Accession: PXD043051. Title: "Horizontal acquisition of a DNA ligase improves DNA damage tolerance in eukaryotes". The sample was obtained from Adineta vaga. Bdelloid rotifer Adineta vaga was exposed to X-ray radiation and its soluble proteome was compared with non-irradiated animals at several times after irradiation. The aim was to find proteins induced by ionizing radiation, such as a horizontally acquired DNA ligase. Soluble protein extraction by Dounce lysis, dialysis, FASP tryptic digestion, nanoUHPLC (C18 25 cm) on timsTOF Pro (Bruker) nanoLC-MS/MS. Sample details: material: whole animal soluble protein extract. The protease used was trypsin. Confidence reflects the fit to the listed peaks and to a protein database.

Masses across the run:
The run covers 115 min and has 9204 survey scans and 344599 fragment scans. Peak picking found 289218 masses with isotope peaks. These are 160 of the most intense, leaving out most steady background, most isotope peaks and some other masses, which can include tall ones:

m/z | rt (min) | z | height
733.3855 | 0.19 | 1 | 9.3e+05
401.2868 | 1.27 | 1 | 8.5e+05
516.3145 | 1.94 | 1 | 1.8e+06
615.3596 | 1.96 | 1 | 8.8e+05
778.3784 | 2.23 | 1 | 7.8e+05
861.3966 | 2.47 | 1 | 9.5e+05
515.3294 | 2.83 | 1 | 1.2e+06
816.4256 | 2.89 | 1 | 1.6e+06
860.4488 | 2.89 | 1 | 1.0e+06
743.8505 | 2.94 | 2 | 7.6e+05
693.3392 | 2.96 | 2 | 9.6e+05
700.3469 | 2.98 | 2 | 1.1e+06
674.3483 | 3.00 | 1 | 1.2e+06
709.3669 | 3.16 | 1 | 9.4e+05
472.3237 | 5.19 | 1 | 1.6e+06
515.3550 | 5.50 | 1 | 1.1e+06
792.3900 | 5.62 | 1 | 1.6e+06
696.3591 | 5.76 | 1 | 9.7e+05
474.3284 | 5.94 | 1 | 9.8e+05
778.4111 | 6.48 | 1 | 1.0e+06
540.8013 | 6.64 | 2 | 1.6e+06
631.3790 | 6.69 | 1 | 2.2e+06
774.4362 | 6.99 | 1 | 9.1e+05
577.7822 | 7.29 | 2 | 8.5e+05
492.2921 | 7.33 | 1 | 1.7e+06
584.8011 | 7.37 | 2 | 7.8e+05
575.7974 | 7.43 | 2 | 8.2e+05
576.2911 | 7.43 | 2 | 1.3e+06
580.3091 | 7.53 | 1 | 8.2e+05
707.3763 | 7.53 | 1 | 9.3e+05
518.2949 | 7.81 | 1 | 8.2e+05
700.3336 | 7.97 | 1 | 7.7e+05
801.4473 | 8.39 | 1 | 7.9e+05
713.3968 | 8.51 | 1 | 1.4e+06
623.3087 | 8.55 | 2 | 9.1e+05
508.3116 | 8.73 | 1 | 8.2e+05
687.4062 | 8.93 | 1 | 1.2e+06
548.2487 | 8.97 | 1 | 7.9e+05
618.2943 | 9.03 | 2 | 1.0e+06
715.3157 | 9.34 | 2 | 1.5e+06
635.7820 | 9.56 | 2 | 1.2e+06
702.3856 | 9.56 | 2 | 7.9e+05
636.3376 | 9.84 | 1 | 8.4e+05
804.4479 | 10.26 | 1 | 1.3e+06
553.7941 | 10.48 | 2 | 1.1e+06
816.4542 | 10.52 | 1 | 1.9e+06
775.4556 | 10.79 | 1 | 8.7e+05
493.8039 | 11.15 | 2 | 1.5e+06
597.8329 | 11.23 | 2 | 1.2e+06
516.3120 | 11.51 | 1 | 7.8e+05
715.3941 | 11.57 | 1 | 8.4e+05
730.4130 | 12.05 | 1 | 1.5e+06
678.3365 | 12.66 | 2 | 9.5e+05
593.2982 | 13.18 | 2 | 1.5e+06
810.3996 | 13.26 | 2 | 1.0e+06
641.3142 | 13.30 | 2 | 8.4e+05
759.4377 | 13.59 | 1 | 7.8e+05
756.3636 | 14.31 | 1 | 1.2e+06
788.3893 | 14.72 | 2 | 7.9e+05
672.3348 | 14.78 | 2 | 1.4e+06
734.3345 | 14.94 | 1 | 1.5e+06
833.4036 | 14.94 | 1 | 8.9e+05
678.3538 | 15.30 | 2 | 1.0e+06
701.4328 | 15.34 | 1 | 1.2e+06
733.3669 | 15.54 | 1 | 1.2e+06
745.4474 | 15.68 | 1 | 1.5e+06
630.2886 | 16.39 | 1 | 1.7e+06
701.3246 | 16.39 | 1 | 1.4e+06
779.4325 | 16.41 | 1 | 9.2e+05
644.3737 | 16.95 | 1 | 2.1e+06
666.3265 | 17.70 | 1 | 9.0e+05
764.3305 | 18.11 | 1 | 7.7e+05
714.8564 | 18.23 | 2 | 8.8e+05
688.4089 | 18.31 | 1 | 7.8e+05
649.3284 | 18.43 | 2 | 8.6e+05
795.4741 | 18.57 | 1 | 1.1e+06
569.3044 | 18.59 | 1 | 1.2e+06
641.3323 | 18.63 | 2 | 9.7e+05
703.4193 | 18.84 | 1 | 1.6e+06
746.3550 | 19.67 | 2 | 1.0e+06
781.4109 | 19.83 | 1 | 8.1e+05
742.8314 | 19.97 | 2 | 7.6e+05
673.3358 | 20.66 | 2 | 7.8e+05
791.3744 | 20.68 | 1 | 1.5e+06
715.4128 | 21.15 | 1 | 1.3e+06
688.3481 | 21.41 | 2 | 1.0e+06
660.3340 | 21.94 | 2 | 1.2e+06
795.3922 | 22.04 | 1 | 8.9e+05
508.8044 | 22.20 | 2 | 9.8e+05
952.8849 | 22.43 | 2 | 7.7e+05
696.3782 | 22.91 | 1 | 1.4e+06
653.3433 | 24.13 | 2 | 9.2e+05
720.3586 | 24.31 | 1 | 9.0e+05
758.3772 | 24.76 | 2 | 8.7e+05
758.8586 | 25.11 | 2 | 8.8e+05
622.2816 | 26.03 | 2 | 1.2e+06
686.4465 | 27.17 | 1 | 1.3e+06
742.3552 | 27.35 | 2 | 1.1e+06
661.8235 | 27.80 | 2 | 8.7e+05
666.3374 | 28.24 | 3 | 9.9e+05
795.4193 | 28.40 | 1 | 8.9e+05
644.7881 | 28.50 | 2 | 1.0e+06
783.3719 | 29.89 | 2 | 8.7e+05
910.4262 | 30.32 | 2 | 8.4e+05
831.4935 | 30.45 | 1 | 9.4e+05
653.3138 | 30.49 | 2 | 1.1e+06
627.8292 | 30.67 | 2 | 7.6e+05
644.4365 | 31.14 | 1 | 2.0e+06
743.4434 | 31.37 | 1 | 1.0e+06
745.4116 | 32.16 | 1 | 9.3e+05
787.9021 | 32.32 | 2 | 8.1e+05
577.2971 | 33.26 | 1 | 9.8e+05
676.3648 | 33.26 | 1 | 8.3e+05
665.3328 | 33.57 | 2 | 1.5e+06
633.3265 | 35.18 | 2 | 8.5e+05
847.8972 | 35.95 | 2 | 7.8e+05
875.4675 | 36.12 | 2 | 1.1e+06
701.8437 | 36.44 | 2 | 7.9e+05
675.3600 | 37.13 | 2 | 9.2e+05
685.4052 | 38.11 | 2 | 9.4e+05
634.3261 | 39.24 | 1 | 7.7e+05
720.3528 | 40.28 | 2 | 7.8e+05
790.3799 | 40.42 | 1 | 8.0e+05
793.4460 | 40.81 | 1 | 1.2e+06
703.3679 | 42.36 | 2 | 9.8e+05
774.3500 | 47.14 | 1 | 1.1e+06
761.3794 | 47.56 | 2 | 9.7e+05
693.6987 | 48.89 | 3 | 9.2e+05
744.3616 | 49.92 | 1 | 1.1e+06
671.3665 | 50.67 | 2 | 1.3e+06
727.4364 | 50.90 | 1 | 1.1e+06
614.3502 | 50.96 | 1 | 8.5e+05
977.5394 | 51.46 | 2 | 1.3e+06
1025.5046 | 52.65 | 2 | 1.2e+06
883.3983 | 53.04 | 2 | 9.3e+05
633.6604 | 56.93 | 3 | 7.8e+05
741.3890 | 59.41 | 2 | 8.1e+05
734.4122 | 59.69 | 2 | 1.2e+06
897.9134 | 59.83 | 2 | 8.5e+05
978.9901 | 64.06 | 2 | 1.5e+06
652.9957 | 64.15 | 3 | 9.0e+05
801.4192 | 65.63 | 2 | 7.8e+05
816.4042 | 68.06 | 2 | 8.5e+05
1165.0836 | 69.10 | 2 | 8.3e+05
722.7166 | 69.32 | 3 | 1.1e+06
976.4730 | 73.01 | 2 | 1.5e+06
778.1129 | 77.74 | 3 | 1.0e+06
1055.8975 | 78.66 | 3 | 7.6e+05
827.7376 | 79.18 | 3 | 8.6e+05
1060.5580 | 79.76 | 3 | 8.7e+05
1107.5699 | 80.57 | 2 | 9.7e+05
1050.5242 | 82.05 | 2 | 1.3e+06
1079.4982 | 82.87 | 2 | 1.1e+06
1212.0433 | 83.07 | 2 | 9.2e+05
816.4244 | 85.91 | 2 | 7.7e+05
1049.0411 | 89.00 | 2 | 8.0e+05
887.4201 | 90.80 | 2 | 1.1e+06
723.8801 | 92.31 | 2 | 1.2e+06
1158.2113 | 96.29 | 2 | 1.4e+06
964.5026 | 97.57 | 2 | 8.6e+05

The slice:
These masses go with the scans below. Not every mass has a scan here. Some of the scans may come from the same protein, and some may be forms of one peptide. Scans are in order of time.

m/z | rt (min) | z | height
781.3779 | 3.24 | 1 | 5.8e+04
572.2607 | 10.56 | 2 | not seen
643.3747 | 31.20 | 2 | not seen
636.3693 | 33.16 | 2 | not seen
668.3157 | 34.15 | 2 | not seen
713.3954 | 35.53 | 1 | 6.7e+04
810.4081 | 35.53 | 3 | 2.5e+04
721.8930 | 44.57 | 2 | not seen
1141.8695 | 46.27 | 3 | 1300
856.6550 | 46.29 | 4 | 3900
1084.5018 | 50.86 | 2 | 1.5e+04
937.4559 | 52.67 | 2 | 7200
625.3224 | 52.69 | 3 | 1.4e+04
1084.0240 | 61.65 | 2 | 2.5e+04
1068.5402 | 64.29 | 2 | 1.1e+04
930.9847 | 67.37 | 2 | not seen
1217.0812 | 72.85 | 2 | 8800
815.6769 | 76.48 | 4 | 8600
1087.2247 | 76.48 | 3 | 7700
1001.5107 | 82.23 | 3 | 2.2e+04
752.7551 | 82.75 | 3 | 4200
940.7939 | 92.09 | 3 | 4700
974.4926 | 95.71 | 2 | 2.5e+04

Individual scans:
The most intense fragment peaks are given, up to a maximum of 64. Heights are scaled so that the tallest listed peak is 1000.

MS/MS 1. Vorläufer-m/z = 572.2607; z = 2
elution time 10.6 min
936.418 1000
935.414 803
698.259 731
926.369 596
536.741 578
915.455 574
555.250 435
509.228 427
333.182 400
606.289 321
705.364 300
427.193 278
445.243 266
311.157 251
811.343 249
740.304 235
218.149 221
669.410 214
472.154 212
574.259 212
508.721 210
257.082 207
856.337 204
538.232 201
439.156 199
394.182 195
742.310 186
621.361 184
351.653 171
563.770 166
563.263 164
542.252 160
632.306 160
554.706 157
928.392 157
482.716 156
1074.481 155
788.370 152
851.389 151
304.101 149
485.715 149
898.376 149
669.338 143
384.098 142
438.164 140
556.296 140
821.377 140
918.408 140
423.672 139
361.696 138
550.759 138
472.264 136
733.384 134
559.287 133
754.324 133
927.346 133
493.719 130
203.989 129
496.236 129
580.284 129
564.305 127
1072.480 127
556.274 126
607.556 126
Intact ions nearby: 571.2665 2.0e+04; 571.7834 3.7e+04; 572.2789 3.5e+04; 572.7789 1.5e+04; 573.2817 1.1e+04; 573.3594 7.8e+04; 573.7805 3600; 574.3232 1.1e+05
Peptide call: AHDDVC(cam)IDAK (99%)
Source protein: Pre-mRNA-processing factor 17 (EDS130_LOCUS4500, A0A813S321, Adineta ricciae)
Fragment annotation:
| m/z | ion |
|---|---|
| 218.149 | y2 |
| 333.182 | y3 |
| 606.289 | y5 |
| 705.364 | y6 |
| 935.414 | y8 |
| 1072.480 | y9 |
| 536.741 | y9²⁺ |
| 439.156 | b4 |
| 538.232 | b5 |
| 698.259 | b6 |
| 811.343 | b7 |
| 926.369 | b8 |
| 898.376 | a8 |
| 563.263 | precursor-H2O²⁺ |
| 563.770 | precursor-H2O²⁺ iso1 |

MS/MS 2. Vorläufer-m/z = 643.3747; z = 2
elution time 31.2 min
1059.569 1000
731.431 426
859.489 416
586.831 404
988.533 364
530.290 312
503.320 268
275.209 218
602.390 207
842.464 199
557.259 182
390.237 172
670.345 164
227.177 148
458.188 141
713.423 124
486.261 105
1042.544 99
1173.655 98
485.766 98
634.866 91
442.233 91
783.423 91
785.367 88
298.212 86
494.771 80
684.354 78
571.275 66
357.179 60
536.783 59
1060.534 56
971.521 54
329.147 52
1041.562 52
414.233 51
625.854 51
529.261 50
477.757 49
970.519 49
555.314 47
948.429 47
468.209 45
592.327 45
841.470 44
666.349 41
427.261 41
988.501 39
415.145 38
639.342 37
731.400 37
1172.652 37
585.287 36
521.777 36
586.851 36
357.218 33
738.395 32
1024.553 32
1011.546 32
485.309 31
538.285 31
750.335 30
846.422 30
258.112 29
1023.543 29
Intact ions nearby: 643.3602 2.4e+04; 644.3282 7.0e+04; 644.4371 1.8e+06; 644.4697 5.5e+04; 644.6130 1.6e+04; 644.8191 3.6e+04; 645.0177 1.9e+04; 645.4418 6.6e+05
Peptide call: LLAEQEVLDKK (99%)
Source protein: Serine palmitoyltransferase 1 (XAT740_LOCUS38767, A0A815RZQ2, Adineta ricciae)
Fragment annotation:
| m/z | ion |
|---|---|
| 275.209 | y2 |
| 390.237 | y3 |
| 503.320 | y4 |
| 602.390 | y5 |
| 731.431 | y6 |
| 859.489 | y7 |
| 988.533 | y8 |
| 494.771 | y8²⁺ |
| 1059.569 | y9 |
| 530.290 | y9²⁺ |
| 1172.652 | y10 |
| 586.831 | y10²⁺ |
| 227.177 | b2 |
| 298.212 | b3 |
| 427.261 | b4 |
| 555.314 | b5 |
| 684.354 | b6 |
| 783.423 | b7 |
| 1011.546 | b9 |
| 485.309 | y4-H2O |
| 713.423 | y6-H2O |
| 357.218 | y6-H2O²⁺ |
| 841.470 | y7-H2O |
| 842.464 | y7-NH3 |
| 970.519 | y8-H2O |
| 971.521 | y8-NH3 |
| 485.766 | y8-H2O²⁺ |
| 486.261 | y8-NH3²⁺ |
| 1041.562 | y9-H2O |
| 1042.544 | y9-NH3 |
| 521.777 | y9-NH3²⁺ |
| 538.285 | b5-NH3 |
| 666.349 | b6-H2O |
| 634.866 | precursor-NH3²⁺ |
| 329.147 | internal AEQ |
| 357.179 | internal QEV |
| 442.233 | internal LAEQ |
| 458.188 | internal AEQE |

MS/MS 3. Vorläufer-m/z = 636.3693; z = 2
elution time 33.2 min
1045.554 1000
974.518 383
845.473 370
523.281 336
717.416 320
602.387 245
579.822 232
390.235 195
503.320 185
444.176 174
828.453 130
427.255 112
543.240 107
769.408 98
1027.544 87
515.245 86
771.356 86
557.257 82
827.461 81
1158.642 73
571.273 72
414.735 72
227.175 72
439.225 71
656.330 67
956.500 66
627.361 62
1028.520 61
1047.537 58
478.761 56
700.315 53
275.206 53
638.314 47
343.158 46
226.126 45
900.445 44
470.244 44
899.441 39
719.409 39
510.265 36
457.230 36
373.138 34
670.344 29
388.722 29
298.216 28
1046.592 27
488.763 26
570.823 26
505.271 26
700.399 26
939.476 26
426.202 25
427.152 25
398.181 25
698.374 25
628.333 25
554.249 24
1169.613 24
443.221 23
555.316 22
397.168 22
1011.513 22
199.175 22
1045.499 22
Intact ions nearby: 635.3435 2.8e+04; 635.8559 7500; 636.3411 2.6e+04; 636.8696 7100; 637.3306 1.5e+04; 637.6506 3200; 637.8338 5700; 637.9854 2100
Peptide call: LLAEQDVLDKK (99%)
Source protein: a variant or close relative of Serine palmitoyltransferase 1 (XAT740_LOCUS38767, A0A815RZQ2, Adineta ricciae)
Fragment annotation:
| m/z | ion |
|---|---|
| 275.206 | y2 |
| 390.235 | y3 |
| 503.320 | y4 |
| 602.387 | y5 |
| 717.416 | y6 |
| 845.473 | y7 |
| 974.518 | y8 |
| 1045.554 | y9 |
| 523.281 | y9²⁺ |
| 1158.642 | y10 |
| 579.822 | y10²⁺ |
| 227.175 | b2 |
| 298.216 | b3 |
| 427.255 | b4 |
| 555.316 | b5 |
| 670.344 | b6 |
| 769.408 | b7 |
| 827.461 | y7-H2O |
| 828.453 | y7-NH3 |
| 956.500 | y8-H2O |
| 478.761 | y8-H2O²⁺ |
| 1027.544 | y9-H2O |
| 1028.520 | y9-NH3 |
| 570.823 | y10-H2O²⁺ |
| 627.361 | precursor-H2O²⁺ |
| 373.138 | internal EQD |
| 444.176 | internal AEQD |

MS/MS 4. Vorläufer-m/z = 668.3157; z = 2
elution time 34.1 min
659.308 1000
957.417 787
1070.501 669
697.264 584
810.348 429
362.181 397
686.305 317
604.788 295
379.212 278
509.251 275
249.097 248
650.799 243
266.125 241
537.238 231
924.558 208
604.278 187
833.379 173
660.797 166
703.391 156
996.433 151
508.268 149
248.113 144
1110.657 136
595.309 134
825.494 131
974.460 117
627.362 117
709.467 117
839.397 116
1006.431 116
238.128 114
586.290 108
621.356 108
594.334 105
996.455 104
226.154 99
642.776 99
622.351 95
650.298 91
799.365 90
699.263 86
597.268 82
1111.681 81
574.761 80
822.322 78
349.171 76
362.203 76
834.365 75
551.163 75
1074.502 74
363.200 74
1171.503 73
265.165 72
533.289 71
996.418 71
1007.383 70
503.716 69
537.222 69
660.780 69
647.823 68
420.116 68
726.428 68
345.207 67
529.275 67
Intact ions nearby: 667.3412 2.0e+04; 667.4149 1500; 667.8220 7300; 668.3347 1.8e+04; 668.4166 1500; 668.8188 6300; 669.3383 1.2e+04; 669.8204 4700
Peptide call: QHLFIC(cam)GMSDK (99%)
Source protein: Pre-mRNA-processing factor 17 (EDS130_LOCUS4500, A0A813S321, Adineta ricciae)
Fragment annotation:
| m/z | ion |
|---|---|
| 349.171 | y3 |
| 537.238 | y5 |
| 697.264 | y6 |
| 810.348 | y7 |
| 957.417 | y8 |
| 1070.501 | y9 |
| 604.278 | y10²⁺ |
| 266.125 | b2 |
| 379.212 | b3 |
| 248.113 | b2-H2O |
| 249.097 | b2-NH3 |
| 362.181 | b3-NH3 |
| 508.268 | b4-H2O |
| 509.251 | b4-NH3 |
| 621.356 | b5-H2O |
| 1171.503 | b10-H2O |
| 238.128 | a2 |
| 659.308 | precursor-H2O²⁺ |

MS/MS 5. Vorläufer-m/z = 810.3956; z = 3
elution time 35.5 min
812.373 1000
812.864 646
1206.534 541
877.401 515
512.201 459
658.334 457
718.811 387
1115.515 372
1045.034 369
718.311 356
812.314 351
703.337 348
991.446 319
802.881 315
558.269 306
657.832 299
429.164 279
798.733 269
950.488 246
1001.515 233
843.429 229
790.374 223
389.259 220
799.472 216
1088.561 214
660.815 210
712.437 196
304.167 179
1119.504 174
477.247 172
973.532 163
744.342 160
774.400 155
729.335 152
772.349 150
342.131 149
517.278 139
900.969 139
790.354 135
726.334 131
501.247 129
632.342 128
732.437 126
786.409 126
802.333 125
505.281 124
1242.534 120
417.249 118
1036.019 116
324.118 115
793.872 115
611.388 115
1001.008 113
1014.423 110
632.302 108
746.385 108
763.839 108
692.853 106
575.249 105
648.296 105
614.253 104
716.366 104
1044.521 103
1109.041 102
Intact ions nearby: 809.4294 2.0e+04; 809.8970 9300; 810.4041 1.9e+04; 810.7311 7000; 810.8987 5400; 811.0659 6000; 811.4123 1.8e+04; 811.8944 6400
Peptide call: DPESTTLNKEPEDSSSTTLHIK (99%)
Source protein: Pre-mRNA-processing factor 17 (EDS130_LOCUS4500, A0A813S321, Adineta ricciae)
Fragment annotation:
| m/z | ion |
|---|---|
| 611.388 | y5 |
| 712.437 | y6 |
| 799.472 | y7 |
| 973.532 | y9 |
| 1088.561 | y10 |
| 657.832 | y12²⁺ |
| 786.409 | y14²⁺ |
| 843.429 | y15²⁺ |
| 950.488 | y17²⁺ |
| 1001.008 | y18²⁺ |
| 1044.521 | y19²⁺ |
| 1109.041 | y20²⁺ |
| 342.131 | b3 |
| 429.164 | b4 |
| 744.342 | b7 |
| 1115.515 | b10 |
| 558.269 | b10²⁺ |
| 772.349 | b14²⁺ |
| 1036.019 | y19-NH3²⁺ |
| 324.118 | b3-H2O |
| 512.201 | b5-H2O |
| 726.334 | b7-H2O |
| 763.839 | b14-NH3²⁺ |
| 658.334 | y12²⁺ iso1 |
| 1001.515 | y18²⁺ iso1 |

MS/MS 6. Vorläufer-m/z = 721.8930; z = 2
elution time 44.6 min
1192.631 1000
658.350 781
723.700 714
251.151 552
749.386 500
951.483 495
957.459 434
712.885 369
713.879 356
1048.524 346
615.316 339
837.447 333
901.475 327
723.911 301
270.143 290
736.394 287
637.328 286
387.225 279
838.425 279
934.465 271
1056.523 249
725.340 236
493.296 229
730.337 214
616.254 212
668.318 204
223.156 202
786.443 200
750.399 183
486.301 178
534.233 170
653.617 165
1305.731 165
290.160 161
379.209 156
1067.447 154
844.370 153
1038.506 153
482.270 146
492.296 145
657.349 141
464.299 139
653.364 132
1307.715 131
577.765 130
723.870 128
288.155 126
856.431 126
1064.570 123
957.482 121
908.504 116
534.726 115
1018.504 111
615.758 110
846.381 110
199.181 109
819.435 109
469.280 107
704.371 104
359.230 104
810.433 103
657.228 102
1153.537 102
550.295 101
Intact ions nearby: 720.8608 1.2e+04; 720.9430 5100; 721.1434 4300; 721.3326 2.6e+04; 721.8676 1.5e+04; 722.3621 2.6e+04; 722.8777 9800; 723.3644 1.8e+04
Peptide call: HLGAINTVTFVDR (99%)
Source protein: Pre-mRNA-processing factor 17 (EDS130_LOCUS4500, A0A813S321, Adineta ricciae)
Fragment annotation:
| m/z | ion |
|---|---|
| 637.328 | y5 |
| 736.394 | y6 |
| 837.447 | y7 |
| 951.483 | y8 |
| 1064.570 | y9 |
| 1192.631 | y11 |
| 1305.731 | y12 |
| 653.364 | y12²⁺ |
| 251.151 | b2 |
| 379.209 | b4 |
| 492.296 | b5 |
| 819.435 | y7-H2O |
| 934.465 | y8-NH3 |
| 290.160 | b3-H2O |
| 223.156 | a2 |
| 464.299 | a5 |
| 712.885 | precursor-H2O²⁺ |

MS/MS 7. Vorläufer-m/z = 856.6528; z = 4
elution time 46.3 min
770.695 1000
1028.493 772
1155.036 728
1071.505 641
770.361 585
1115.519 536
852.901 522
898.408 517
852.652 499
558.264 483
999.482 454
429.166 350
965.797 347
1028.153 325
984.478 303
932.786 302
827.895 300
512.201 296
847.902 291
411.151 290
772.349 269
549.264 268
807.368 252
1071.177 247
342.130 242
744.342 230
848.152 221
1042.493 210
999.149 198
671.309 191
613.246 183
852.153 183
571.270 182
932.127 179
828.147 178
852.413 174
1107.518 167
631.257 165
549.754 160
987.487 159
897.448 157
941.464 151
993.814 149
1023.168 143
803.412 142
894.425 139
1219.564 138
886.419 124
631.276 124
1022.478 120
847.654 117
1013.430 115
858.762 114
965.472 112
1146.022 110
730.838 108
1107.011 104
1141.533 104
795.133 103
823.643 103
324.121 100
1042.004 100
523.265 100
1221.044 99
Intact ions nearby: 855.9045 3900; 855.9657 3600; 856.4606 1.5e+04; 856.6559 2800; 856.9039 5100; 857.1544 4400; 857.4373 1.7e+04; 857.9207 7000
Compared with scan 5, the neutral mass is about 994.42 Da heavier. Recurring here: scan 5's b3, b4, b7, b10, b10²⁺ and b14²⁺. Shifted by that mass, divided by the ion's charge: that scan's y12²⁺ to 1155.036 (y20²⁺ here).
Peptide call: DPESTTLNKEPEDSSSTTLHIKDPYDYQGR (99%)
Source protein: Pre-mRNA-processing factor 17 (EDS130_LOCUS4500, A0A813S321, Adineta ricciae)
Fragment annotation:
| m/z | ion |
|---|---|
| 523.265 | y4 |
| 898.408 | y7 |
| 1013.430 | y8 |
| 1141.533 | y9 |
| 571.270 | y9²⁺ |
| 803.412 | y13²⁺ |
| 897.448 | y15²⁺ |
| 984.478 | y17²⁺ |
| 1042.004 | y18²⁺ |
| 1155.036 | y20²⁺ |
| 770.361 | y20³⁺ |
| 1219.564 | y21²⁺ |
| 965.472 | y25³⁺ |
| 999.149 | y26³⁺ |
| 1028.153 | y27³⁺ |
| 1071.177 | y28³⁺ |
| 827.895 | y29⁴⁺ |
| 342.130 | b3 |
| 429.166 | b4 |
| 631.257 | b6 |
| 744.342 | b7 |
| 1115.519 | b10 |
| 558.264 | b10²⁺ |
| 671.309 | b12²⁺ |
| 772.349 | b14²⁺ |
| 1146.022 | y20-H2O²⁺ |
| 324.121 | b3-H2O |
| 411.151 | b4-H2O |
| 512.201 | b5-H2O |
| 613.246 | b6-H2O |
| 549.264 | b10-H2O²⁺ |
| 549.754 | b10-NH3²⁺ |
| 852.153 | precursor-H2O⁴⁺ |
| 770.695 | y20³⁺ iso1 |
| 828.147 | y29⁴⁺ iso1 |
| 999.482 | y26³⁺ iso1 |
| 1028.493 | y27³⁺ iso1 |
| 1071.505 | y28³⁺ iso1 |

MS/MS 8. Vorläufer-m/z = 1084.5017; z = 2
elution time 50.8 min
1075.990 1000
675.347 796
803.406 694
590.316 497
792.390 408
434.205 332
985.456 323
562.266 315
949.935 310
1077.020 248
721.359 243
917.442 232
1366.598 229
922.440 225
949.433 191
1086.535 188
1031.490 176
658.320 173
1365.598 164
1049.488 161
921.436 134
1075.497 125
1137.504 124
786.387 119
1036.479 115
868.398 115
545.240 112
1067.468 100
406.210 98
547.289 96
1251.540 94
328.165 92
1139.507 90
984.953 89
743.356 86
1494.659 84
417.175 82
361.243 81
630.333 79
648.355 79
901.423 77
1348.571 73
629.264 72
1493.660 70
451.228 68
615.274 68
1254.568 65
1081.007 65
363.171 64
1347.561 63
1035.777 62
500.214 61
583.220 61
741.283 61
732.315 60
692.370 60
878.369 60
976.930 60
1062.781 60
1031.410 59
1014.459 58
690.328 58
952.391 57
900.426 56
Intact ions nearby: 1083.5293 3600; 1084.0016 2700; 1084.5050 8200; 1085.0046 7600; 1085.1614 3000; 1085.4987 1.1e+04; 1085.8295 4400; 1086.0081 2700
Peptide call: AQAYQLQNNTDEAMNDLTK (99%)
Source protein: Tetratricopeptide repeat-containing protein (B3VZZ7, Adineta vaga)
Fragment annotation:
| m/z | ion |
|---|---|
| 361.243 | y3 |
| 590.316 | y5 |
| 721.359 | y6 |
| 792.390 | y7 |
| 921.436 | y8 |
| 1036.479 | y9 |
| 1137.504 | y10 |
| 1251.540 | y11 |
| 1365.598 | y12 |
| 1493.660 | y13 |
| 949.433 | y16²⁺ |
| 984.953 | y17²⁺ |
| 434.205 | b4 |
| 562.266 | b5 |
| 675.347 | b6 |
| 803.406 | b7 |
| 917.442 | b8 |
| 1031.490 | b9 |
| 1348.571 | y12-NH3 |
| 417.175 | b4-NH3 |
| 545.240 | b5-NH3 |
| 658.320 | b6-NH3 |
| 786.387 | b7-NH3 |
| 900.426 | b8-NH3 |
| 1014.459 | b9-NH3 |
| 406.210 | a4 |
| 1075.497 | precursor-H2O²⁺ |
| 1075.990 | precursor-NH3²⁺ |
| 949.935 | y16²⁺ iso1 |
| 1366.598 | y12 iso1 |
| 1494.659 | y13 iso1 |

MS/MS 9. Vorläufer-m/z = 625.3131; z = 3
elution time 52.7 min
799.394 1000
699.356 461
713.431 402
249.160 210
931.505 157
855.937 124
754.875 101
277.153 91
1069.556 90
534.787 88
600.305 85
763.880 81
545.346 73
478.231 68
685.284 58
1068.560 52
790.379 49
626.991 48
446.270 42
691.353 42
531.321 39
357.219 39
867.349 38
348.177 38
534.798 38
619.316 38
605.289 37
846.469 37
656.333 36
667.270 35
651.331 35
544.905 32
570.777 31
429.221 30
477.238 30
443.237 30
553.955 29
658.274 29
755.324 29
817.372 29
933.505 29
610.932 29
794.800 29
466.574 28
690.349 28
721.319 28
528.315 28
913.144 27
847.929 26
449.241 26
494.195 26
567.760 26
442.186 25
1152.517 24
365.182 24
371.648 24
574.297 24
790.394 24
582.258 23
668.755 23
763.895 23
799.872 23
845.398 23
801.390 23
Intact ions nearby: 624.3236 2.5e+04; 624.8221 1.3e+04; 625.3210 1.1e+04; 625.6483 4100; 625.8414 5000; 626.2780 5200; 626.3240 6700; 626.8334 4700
Peptide call: YIAEPTMHSMPAVALSR (99%)
Source protein: Pre-mRNA-processing factor 17 (EDS130_LOCUS4500, A0A813S321, Adineta ricciae)
Fragment annotation:
| m/z | ion |
|---|---|
| 446.270 | y4 |
| 545.346 | y5 |
| 713.431 | y7 |
| 357.219 | y7²⁺ |
| 931.505 | y9 |
| 1068.560 | y10 |
| 534.787 | y10²⁺ |
| 600.305 | y11²⁺ |
| 699.356 | y13²⁺ |
| 763.880 | y14²⁺ |
| 799.394 | y15²⁺ |
| 855.937 | y16²⁺ |
| 277.153 | b2 |
| 477.238 | b4 |
| 528.315 | y5-NH3 |
| 690.349 | y13-H2O²⁺ |
| 754.875 | y14-H2O²⁺ |
| 790.394 | y15-H2O²⁺ |
| 249.160 | a2 |
| 449.241 | a4 |
| 619.316 | precursor-H2O³⁺ |
| 685.284 | internal PTMHSM |

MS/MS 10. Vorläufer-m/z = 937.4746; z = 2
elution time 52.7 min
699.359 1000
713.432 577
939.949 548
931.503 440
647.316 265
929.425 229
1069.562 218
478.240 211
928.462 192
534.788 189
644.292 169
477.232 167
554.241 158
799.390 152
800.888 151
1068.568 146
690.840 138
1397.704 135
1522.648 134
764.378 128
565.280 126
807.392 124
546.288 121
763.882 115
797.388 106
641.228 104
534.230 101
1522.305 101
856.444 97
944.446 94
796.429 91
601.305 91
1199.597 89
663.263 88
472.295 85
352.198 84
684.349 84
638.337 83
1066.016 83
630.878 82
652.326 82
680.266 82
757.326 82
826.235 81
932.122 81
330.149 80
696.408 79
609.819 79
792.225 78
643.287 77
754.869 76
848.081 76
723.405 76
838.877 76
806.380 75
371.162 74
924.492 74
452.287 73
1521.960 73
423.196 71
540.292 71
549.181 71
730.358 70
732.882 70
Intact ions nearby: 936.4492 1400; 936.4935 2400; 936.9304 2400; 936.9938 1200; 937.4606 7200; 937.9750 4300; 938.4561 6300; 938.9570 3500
The same neutral mass as scan 9, at another charge and at about the same time. The peaks in common include that scan's b4, y7, y9, y10, y10²⁺, y13²⁺, y14²⁺ and y15²⁺.
Peptide call: YIAEPTMHSMPAVALSR (90%)
Source protein: Pre-mRNA-processing factor 17 (EDS130_LOCUS4500, A0A813S321, Adineta ricciae)
Fragment annotation:
| m/z | ion |
|---|---|
| 713.432 | y7 |
| 931.503 | y9 |
| 1068.568 | y10 |
| 534.788 | y10²⁺ |
| 1199.597 | y11 |
| 1397.704 | y13 |
| 699.359 | y13²⁺ |
| 763.882 | y14²⁺ |
| 799.390 | y15²⁺ |
| 477.232 | b4 |
| 806.380 | b7 |
| 696.408 | y7-NH3 |
| 690.840 | y13-NH3²⁺ |
| 754.869 | y14-H2O²⁺ |
| 928.462 | precursor-H2O²⁺ |
| 330.149 | internal PTM |
| 452.287 | internal PAVAL |
| 554.241 | internal PTMHS |
| 764.378 | y14²⁺ iso1 |

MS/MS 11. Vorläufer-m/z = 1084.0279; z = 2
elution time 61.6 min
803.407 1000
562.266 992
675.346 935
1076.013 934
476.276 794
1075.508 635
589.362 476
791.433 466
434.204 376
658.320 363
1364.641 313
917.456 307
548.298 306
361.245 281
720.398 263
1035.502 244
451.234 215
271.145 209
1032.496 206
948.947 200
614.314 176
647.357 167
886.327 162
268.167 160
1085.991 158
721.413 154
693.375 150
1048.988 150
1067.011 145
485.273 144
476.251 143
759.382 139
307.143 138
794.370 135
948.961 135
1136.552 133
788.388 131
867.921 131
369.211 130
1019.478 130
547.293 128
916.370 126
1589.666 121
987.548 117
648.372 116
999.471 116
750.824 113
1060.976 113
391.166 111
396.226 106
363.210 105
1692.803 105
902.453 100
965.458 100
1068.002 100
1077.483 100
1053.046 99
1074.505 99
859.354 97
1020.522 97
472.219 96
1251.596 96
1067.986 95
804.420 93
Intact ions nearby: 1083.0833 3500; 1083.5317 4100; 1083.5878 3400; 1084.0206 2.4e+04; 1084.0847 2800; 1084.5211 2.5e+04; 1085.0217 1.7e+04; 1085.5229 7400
Peptide call: AQAYQLQNNTDEAMIDLTK (99%)
Source protein: a variant or close relative of Tetratricopeptide repeat-containing protein (B3VZZ7, Adineta vaga)
Fragment annotation:
| m/z | ion |
|---|---|
| 361.245 | y3 |
| 476.276 | y4 |
| 589.362 | y5 |
| 720.398 | y6 |
| 791.433 | y7 |
| 1035.502 | y9 |
| 1136.552 | y10 |
| 1364.641 | y12 |
| 948.961 | y16²⁺ |
| 271.145 | b3 |
| 434.204 | b4 |
| 562.266 | b5 |
| 675.346 | b6 |
| 803.407 | b7 |
| 917.456 | b8 |
| 902.453 | y8-H2O |
| 658.320 | b6-NH3 |
| 647.357 | a6 |
| 1075.508 | precursor-NH3²⁺ |
| 476.251 | internal AYQL |
| 1076.013 | precursor-NH3²⁺ iso1 |

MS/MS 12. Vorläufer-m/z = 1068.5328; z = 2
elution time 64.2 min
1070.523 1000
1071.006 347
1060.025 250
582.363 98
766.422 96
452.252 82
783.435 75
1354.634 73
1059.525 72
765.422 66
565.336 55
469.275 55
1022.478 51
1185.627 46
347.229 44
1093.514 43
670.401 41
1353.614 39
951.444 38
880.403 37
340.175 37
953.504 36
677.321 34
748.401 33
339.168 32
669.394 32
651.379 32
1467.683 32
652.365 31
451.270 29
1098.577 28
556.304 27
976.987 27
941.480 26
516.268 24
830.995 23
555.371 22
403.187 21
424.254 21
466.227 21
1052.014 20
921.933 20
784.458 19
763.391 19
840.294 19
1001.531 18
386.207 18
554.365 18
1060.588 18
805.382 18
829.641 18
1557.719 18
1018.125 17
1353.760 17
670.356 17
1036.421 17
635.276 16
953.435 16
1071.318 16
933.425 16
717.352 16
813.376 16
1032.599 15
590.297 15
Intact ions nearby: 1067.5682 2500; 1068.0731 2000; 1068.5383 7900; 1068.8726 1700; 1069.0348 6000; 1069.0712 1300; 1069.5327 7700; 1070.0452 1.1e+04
Peptide call: QQVLLSNPYAAAC(cam)NQMLSK (99%)
Source protein: Tetratricopeptide repeat-containing protein (B3VZZ7, Adineta vaga)
Fragment annotation:
| m/z | ion |
|---|---|
| 347.229 | y3 |
| 880.403 | y7 |
| 951.444 | y8 |
| 1022.478 | y9 |
| 1093.514 | y10 |
| 677.321 | y12²⁺ |
| 1467.683 | y13 |
| 469.275 | b4 |
| 582.363 | b5 |
| 669.394 | b6 |
| 783.435 | b7 |
| 1185.627 | b11 |
| 933.425 | y8-H2O |
| 339.168 | b3-NH3 |
| 451.270 | b4-H2O |
| 452.252 | b4-NH3 |
| 565.336 | b5-NH3 |
| 651.379 | b6-H2O |
| 652.365 | b6-NH3 |
| 765.422 | b7-H2O |
| 554.365 | a5 |
| 1059.525 | precursor-H2O²⁺ |
| 1060.025 | precursor-NH3²⁺ |

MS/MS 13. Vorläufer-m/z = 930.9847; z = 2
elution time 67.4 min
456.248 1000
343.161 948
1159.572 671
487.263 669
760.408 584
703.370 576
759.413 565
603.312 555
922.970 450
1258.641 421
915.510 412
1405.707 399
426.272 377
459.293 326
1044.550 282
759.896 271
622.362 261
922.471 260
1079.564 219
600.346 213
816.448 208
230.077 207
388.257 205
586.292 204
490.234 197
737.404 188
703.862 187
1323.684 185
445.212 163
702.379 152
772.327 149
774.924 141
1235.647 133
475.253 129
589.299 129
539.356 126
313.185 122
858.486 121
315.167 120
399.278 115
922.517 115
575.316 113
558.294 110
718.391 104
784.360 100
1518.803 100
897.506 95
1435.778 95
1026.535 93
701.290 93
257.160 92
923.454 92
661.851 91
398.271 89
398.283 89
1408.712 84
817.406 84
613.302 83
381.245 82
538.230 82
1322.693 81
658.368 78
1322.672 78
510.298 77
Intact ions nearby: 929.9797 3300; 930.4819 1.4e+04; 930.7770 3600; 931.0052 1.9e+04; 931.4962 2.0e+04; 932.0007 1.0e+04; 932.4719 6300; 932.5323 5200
Peptide call: NDILFVDEGVHYAIQK (99%)
Source protein: Serine palmitoyltransferase 1 (XAT740_LOCUS38767, A0A815RZQ2, Adineta ricciae)
Fragment annotation:
| m/z | ion |
|---|---|
| 388.257 | y3 |
| 459.293 | y4 |
| 622.362 | y5 |
| 759.413 | y6 |
| 858.486 | y7 |
| 915.510 | y8 |
| 1044.550 | y9 |
| 1159.572 | y10 |
| 1258.641 | y11 |
| 1405.707 | y12 |
| 703.370 | y12²⁺ |
| 1518.803 | y13 |
| 759.896 | y13²⁺ |
| 816.448 | y14²⁺ |
| 230.077 | b2 |
| 343.161 | b3 |
| 456.248 | b4 |
| 603.312 | b5 |
| 702.379 | b6 |
| 817.406 | b7 |
| 257.160 | y2-H2O |
| 1026.535 | y9-H2O |
| 586.292 | b5-NH3 |
| 315.167 | a3 |
| 575.316 | a5 |
| 922.471 | precursor-NH3²⁺ |
| 313.185 | internal AIQ |
| 475.253 | internal LFVD |
| 922.970 | precursor-NH3²⁺ iso1 |

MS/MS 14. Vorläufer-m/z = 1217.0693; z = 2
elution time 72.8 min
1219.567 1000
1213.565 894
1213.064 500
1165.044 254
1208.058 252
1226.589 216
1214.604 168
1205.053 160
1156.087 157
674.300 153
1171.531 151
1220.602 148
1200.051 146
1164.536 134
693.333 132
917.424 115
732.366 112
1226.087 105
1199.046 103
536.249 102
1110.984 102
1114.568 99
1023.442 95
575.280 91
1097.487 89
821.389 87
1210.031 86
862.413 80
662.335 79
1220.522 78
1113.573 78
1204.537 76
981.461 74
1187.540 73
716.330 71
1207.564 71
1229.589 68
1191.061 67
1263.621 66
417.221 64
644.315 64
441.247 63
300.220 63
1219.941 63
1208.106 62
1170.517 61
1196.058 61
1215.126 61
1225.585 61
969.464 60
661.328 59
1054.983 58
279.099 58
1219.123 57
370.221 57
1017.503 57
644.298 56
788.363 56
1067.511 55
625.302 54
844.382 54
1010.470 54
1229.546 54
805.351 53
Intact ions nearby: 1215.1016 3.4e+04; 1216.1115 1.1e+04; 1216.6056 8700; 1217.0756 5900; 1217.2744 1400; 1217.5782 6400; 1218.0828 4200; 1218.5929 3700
Peptide call: NVLNGYAESTTLSDFQFENQR (90%)
Source protein: Pre-mRNA-processing factor 17 (EDS130_LOCUS4500, A0A813S321, Adineta ricciae)
Fragment annotation:
| m/z | ion |
|---|---|
| 417.221 | y3 |
| 693.333 | y5 |
| 821.389 | y6 |
| 1170.517 | y9 |
| 441.247 | b4 |
| 661.328 | b6 |
| 732.366 | b7 |
| 1263.621 | b12 |
| 644.298 | b6-NH3 |
| 844.382 | b8-NH3 |
| 1208.058 | precursor-H2O²⁺ |

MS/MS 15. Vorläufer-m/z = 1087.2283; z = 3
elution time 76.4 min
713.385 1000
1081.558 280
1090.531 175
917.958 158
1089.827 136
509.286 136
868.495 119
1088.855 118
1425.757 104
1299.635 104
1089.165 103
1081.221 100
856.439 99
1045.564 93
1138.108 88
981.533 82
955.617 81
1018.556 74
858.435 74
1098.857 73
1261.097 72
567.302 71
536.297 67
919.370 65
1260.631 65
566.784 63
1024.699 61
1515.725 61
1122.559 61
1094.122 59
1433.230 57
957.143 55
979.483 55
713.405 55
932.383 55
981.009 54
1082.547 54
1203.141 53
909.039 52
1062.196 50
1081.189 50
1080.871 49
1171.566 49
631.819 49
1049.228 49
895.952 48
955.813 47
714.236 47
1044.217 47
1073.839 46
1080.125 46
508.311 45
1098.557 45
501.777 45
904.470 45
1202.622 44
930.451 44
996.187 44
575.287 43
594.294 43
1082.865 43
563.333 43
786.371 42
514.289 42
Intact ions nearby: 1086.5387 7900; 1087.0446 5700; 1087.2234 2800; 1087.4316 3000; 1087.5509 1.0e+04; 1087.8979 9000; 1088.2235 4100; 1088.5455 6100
Peptide call: EKQELIDEWQPEPLVPPVDPNHPALNVR (60%); alternatively anything else (40%)
Source protein: Serine palmitoyltransferase 1 (XAT740_LOCUS38767, A0A815RZQ2, Adineta ricciae), if the peptide is right
Fragment annotation:
| m/z | ion |
|---|---|
| 509.286 | y9²⁺ |
| 1425.757 | y13 |
| 713.385 | y13²⁺ |
| 1138.108 | y20²⁺ |
| 1202.622 | y21²⁺ |
| 1044.217 | y27³⁺ |
| 856.439 | b7 |
| 1171.566 | b9 |
| 1299.635 | b10 |
| 917.958 | b15²⁺ |
| 1081.221 | precursor-H2O³⁺ |
| 1081.558 | precursor-NH3³⁺ |

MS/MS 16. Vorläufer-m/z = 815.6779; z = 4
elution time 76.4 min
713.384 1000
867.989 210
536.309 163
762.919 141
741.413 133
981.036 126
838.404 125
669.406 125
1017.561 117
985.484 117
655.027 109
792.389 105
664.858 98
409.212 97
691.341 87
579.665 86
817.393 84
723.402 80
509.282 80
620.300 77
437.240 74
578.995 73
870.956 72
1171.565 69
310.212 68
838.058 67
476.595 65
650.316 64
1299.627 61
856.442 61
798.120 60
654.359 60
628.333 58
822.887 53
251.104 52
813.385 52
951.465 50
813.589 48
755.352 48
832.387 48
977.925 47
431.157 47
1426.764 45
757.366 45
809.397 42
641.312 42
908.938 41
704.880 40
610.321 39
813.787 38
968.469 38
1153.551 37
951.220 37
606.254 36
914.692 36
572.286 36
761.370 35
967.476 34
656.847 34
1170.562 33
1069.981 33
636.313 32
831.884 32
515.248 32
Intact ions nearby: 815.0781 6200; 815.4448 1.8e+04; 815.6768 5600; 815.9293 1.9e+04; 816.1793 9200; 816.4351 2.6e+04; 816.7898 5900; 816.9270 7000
Peptide call: EKQELIDEWQPEPLVPPVDPNHPALNVR (90%)
Source protein: Serine palmitoyltransferase 1 (XAT740_LOCUS38767, A0A815RZQ2, Adineta ricciae)
Fragment annotation:
| m/z | ion |
|---|---|
| 669.406 | y6 |
| 1017.561 | y9 |
| 509.282 | y9²⁺ |
| 664.858 | y12²⁺ |
| 713.384 | y13²⁺ |
| 762.919 | y14²⁺ |
| 867.989 | y16²⁺ |
| 578.995 | y16³⁺ |
| 981.036 | y18²⁺ |
| 654.359 | y18³⁺ |
| 515.248 | b4 |
| 628.333 | b5 |
| 741.413 | b6 |
| 856.442 | b7 |
| 985.484 | b8 |
| 1171.565 | b9 |
| 1299.627 | b10 |
| 650.316 | b10²⁺ |
| 610.321 | b5-H2O |
| 723.402 | b6-H2O |
| 967.476 | b8-H2O |
| 1153.551 | b9-H2O |
| 641.312 | b10-H2O²⁺ |
| 310.212 | internal PLV |
| 409.212 | internal PPVD |
| 431.157 | internal DEW |
| 437.240 | internal PEPL |
| 536.309 | internal PEPLV |

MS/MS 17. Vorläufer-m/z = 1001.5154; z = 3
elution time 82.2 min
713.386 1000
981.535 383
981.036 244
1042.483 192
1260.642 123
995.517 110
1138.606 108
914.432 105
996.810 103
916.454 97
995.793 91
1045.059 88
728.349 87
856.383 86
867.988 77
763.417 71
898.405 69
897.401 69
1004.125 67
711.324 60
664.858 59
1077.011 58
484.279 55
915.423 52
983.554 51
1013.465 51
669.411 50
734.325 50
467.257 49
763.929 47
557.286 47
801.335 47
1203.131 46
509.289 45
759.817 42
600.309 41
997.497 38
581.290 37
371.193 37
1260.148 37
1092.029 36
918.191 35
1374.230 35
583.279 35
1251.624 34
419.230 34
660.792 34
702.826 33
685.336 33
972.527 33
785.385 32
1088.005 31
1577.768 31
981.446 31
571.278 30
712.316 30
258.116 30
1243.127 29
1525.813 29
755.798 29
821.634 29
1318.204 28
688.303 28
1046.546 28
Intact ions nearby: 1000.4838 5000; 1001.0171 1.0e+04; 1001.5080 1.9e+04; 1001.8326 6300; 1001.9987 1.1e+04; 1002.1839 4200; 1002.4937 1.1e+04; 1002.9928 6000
Against scan 16, the neutral mass is about 257.16 Da lighter. The peaks in common include that scan's y6, y9²⁺, y12²⁺, y13²⁺, y16²⁺ and y18²⁺. Moved by the same mass: scan 16's b10 to 1042.483 (b8 here).
Peptide call: QELIDEWQPEPLVPPVDPNHPALNVR (90%)
Source protein: Serine palmitoyltransferase 1 (XAT740_LOCUS38767, A0A815RZQ2, Adineta ricciae)
Fragment annotation:
| m/z | ion |
|---|---|
| 669.411 | y6 |
| 509.289 | y9²⁺ |
| 664.858 | y12²⁺ |
| 713.386 | y13²⁺ |
| 867.988 | y16²⁺ |
| 981.036 | y18²⁺ |
| 1045.059 | y19²⁺ |
| 1260.148 | y22²⁺ |
| 371.193 | b3 |
| 484.279 | b4 |
| 728.349 | b6 |
| 914.432 | b7 |
| 1042.483 | b8 |
| 1577.768 | b13 |
| 1251.624 | b22²⁺ |
| 972.527 | y18-NH3²⁺ |
| 467.257 | b4-NH3 |
| 581.290 | b5-H2O |
| 711.324 | b6-NH3 |
| 897.401 | b7-NH3 |
| 1243.127 | b22-NH3²⁺ |
| 995.517 | precursor-H2O³⁺ |
| 898.405 | b7-NH3 iso1 |
| 981.535 | y18²⁺ iso1 |

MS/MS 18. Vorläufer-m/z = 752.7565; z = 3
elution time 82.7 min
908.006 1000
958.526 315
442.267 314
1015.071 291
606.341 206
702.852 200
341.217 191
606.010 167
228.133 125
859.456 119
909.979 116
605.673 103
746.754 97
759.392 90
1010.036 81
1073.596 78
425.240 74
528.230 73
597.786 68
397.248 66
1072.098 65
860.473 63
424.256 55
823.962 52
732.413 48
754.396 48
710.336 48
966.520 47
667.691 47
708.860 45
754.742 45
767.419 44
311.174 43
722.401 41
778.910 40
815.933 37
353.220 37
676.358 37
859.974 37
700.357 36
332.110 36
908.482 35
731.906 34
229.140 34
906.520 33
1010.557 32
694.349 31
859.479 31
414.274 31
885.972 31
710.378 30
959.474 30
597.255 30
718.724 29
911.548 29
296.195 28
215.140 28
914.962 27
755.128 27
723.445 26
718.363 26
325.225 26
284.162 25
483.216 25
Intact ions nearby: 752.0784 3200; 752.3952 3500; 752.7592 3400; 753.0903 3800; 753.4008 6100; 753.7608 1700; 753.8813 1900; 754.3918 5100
Peptide call: no reliable match

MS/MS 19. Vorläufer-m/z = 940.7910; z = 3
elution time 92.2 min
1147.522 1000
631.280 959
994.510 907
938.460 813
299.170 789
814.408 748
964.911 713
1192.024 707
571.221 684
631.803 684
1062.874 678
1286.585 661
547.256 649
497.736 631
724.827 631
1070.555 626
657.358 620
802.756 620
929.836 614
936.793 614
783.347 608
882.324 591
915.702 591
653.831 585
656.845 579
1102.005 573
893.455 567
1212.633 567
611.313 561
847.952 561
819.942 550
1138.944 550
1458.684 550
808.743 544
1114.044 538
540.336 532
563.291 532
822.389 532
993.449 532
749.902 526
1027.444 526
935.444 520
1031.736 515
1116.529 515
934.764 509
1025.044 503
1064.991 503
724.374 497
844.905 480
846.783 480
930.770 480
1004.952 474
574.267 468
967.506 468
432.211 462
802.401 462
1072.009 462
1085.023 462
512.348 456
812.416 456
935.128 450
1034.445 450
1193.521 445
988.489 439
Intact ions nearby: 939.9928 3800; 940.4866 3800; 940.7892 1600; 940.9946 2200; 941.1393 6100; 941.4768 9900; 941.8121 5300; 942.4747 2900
Peptide call: LLEAIEC(cam)FSQAIALNPDNPSAYNNR (60%); alternatively anything else (40%)
Source protein: Tetratricopeptide repeat-containing protein (B3VZZ7, Adineta vaga), if the peptide is right
Fragment annotation:
| m/z | ion |
|---|---|
| 935.444 | y8 |
| 1147.522 | y10 |
| 574.267 | y10²⁺ |
| 631.280 | y11²⁺ |
| 540.336 | b5 |
| 512.348 | a5 |
| 935.128 | precursor-NH3³⁺ |

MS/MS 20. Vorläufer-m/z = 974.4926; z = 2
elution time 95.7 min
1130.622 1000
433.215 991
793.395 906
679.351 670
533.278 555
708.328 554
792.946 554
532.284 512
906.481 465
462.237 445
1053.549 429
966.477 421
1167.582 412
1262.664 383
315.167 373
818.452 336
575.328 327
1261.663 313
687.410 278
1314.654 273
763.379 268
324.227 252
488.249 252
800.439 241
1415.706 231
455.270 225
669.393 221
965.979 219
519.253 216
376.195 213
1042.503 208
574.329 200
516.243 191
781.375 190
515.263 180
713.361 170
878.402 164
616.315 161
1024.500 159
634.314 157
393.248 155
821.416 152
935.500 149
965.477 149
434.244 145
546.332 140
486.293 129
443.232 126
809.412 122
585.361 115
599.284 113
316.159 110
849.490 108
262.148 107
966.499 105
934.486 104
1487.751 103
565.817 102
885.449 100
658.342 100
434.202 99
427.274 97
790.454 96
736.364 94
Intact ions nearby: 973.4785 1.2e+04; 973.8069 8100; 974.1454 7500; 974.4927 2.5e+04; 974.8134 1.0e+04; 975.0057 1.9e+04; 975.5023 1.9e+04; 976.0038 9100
Peptide call: SLNFATFNFLNFVGNSR (99%)
Source protein: Serine palmitoyltransferase 1 (XAT740_LOCUS38767, A0A815RZQ2, Adineta ricciae)
Fragment annotation:
| m/z | ion |
|---|---|
| 262.148 | y2 |
| 376.195 | y3 |
| 433.215 | y4 |
| 532.284 | y5 |
| 679.351 | y6 |
| 793.395 | y7 |
| 906.481 | y8 |
| 1053.549 | y9 |
| 1167.582 | y10 |
| 1314.654 | y11 |
| 1415.706 | y12 |
| 315.167 | b3 |
| 462.237 | b4 |
| 533.278 | b5 |
| 634.314 | b6 |
| 781.375 | b7 |
| 1042.503 | b9 |
| 515.263 | b5-H2O |
| 516.243 | b5-NH3 |
| 616.315 | b6-H2O |
| 763.379 | b7-H2O |
| 878.402 | b8-NH3 |
| 1024.500 | b9-H2O |
| 965.477 | precursor-H2O²⁺ |
| 965.979 | precursor-NH3²⁺ |
| 434.202 | internal NFAT |
| 966.477 | precursor-NH3²⁺ iso1 |

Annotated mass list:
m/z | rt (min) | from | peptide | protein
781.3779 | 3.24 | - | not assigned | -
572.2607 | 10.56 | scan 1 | AHDDVC(cam)IDAK | Pre-mRNA-processing factor 17 (A0A813S321)
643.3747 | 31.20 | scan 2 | LLAEQEVLDKK | Serine palmitoyltransferase 1 (A0A815RZQ2)
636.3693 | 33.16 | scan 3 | LLAEQDVLDKK | a variant or close relative of Serine palmitoyltransferase 1 (A0A815RZQ2)
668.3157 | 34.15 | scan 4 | QHLFIC(cam)GMSDK | Pre-mRNA-processing factor 17 (A0A813S321)
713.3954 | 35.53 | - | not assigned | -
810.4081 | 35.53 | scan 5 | DPESTTLNKEPEDSSSTTLHIK | Pre-mRNA-processing factor 17 (A0A813S321)
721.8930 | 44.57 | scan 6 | HLGAINTVTFVDR | Pre-mRNA-processing factor 17 (A0A813S321)
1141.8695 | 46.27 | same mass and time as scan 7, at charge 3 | DPESTTLNKEPEDSSSTTLHIKDPYDYQGR | Pre-mRNA-processing factor 17 (A0A813S321)
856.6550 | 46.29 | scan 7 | DPESTTLNKEPEDSSSTTLHIKDPYDYQGR | Pre-mRNA-processing factor 17 (A0A813S321)
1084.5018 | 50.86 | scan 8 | AQAYQLQNNTDEAMNDLTK | Tetratricopeptide repeat-containing protein (B3VZZ7)
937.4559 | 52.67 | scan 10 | YIAEPTMHSMPAVALSR | Pre-mRNA-processing factor 17 (A0A813S321)
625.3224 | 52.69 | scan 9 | YIAEPTMHSMPAVALSR | Pre-mRNA-processing factor 17 (A0A813S321)
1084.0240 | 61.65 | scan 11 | AQAYQLQNNTDEAMIDLTK | a variant or close relative of Tetratricopeptide repeat-containing protein (B3VZZ7)
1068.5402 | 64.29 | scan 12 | QQVLLSNPYAAAC(cam)NQMLSK | Tetratricopeptide repeat-containing protein (B3VZZ7)
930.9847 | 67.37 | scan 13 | NDILFVDEGVHYAIQK | Serine palmitoyltransferase 1 (A0A815RZQ2)
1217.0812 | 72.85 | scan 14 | NVLNGYAESTTLSDFQFENQR | Pre-mRNA-processing factor 17 (A0A813S321)
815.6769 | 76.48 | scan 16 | EKQELIDEWQPEPLVPPVDPNHPALNVR | Serine palmitoyltransferase 1 (A0A815RZQ2)
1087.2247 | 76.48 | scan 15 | EKQELIDEWQPEPLVPPVDPNHPALNVR (uncertain) | Serine palmitoyltransferase 1 (A0A815RZQ2), if the peptide is right
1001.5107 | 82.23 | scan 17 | QELIDEWQPEPLVPPVDPNHPALNVR | Serine palmitoyltransferase 1 (A0A815RZQ2)
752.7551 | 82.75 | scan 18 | not assigned | -
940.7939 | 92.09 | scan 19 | LLEAIEC(cam)FSQAIALNPDNPSAYNNR (uncertain) | Tetratricopeptide repeat-containing protein (B3VZZ7), if the peptide is right
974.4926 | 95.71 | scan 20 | SLNFATFNFLNFVGNSR | Serine palmitoyltransferase 1 (A0A815RZQ2)

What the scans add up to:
- Scans 1, 4, 5, 6, 7, 9, 10 and 14: 7 peptides of Pre-mRNA-processing factor 17 (EDS130_LOCUS4500, A0A813S321, Adineta ricciae). These scans cover residues 104-124, 237-266, 402-412, 431-443, 469-485 and 562-571 of its 593 residues.
- Scans 2, 3, 13, 16, 17 and 20: 6 peptides of Serine palmitoyltransferase 1 (XAT740_LOCUS38767, A0A815RZQ2, Adineta ricciae) or of its close relatives. Scan 15 may belong here too.
- Scans 8, 11 and 12: 3 peptides of Tetratricopeptide repeat-containing protein (B3VZZ7, Adineta vaga) or of its close relatives. Scan 19 may belong here too.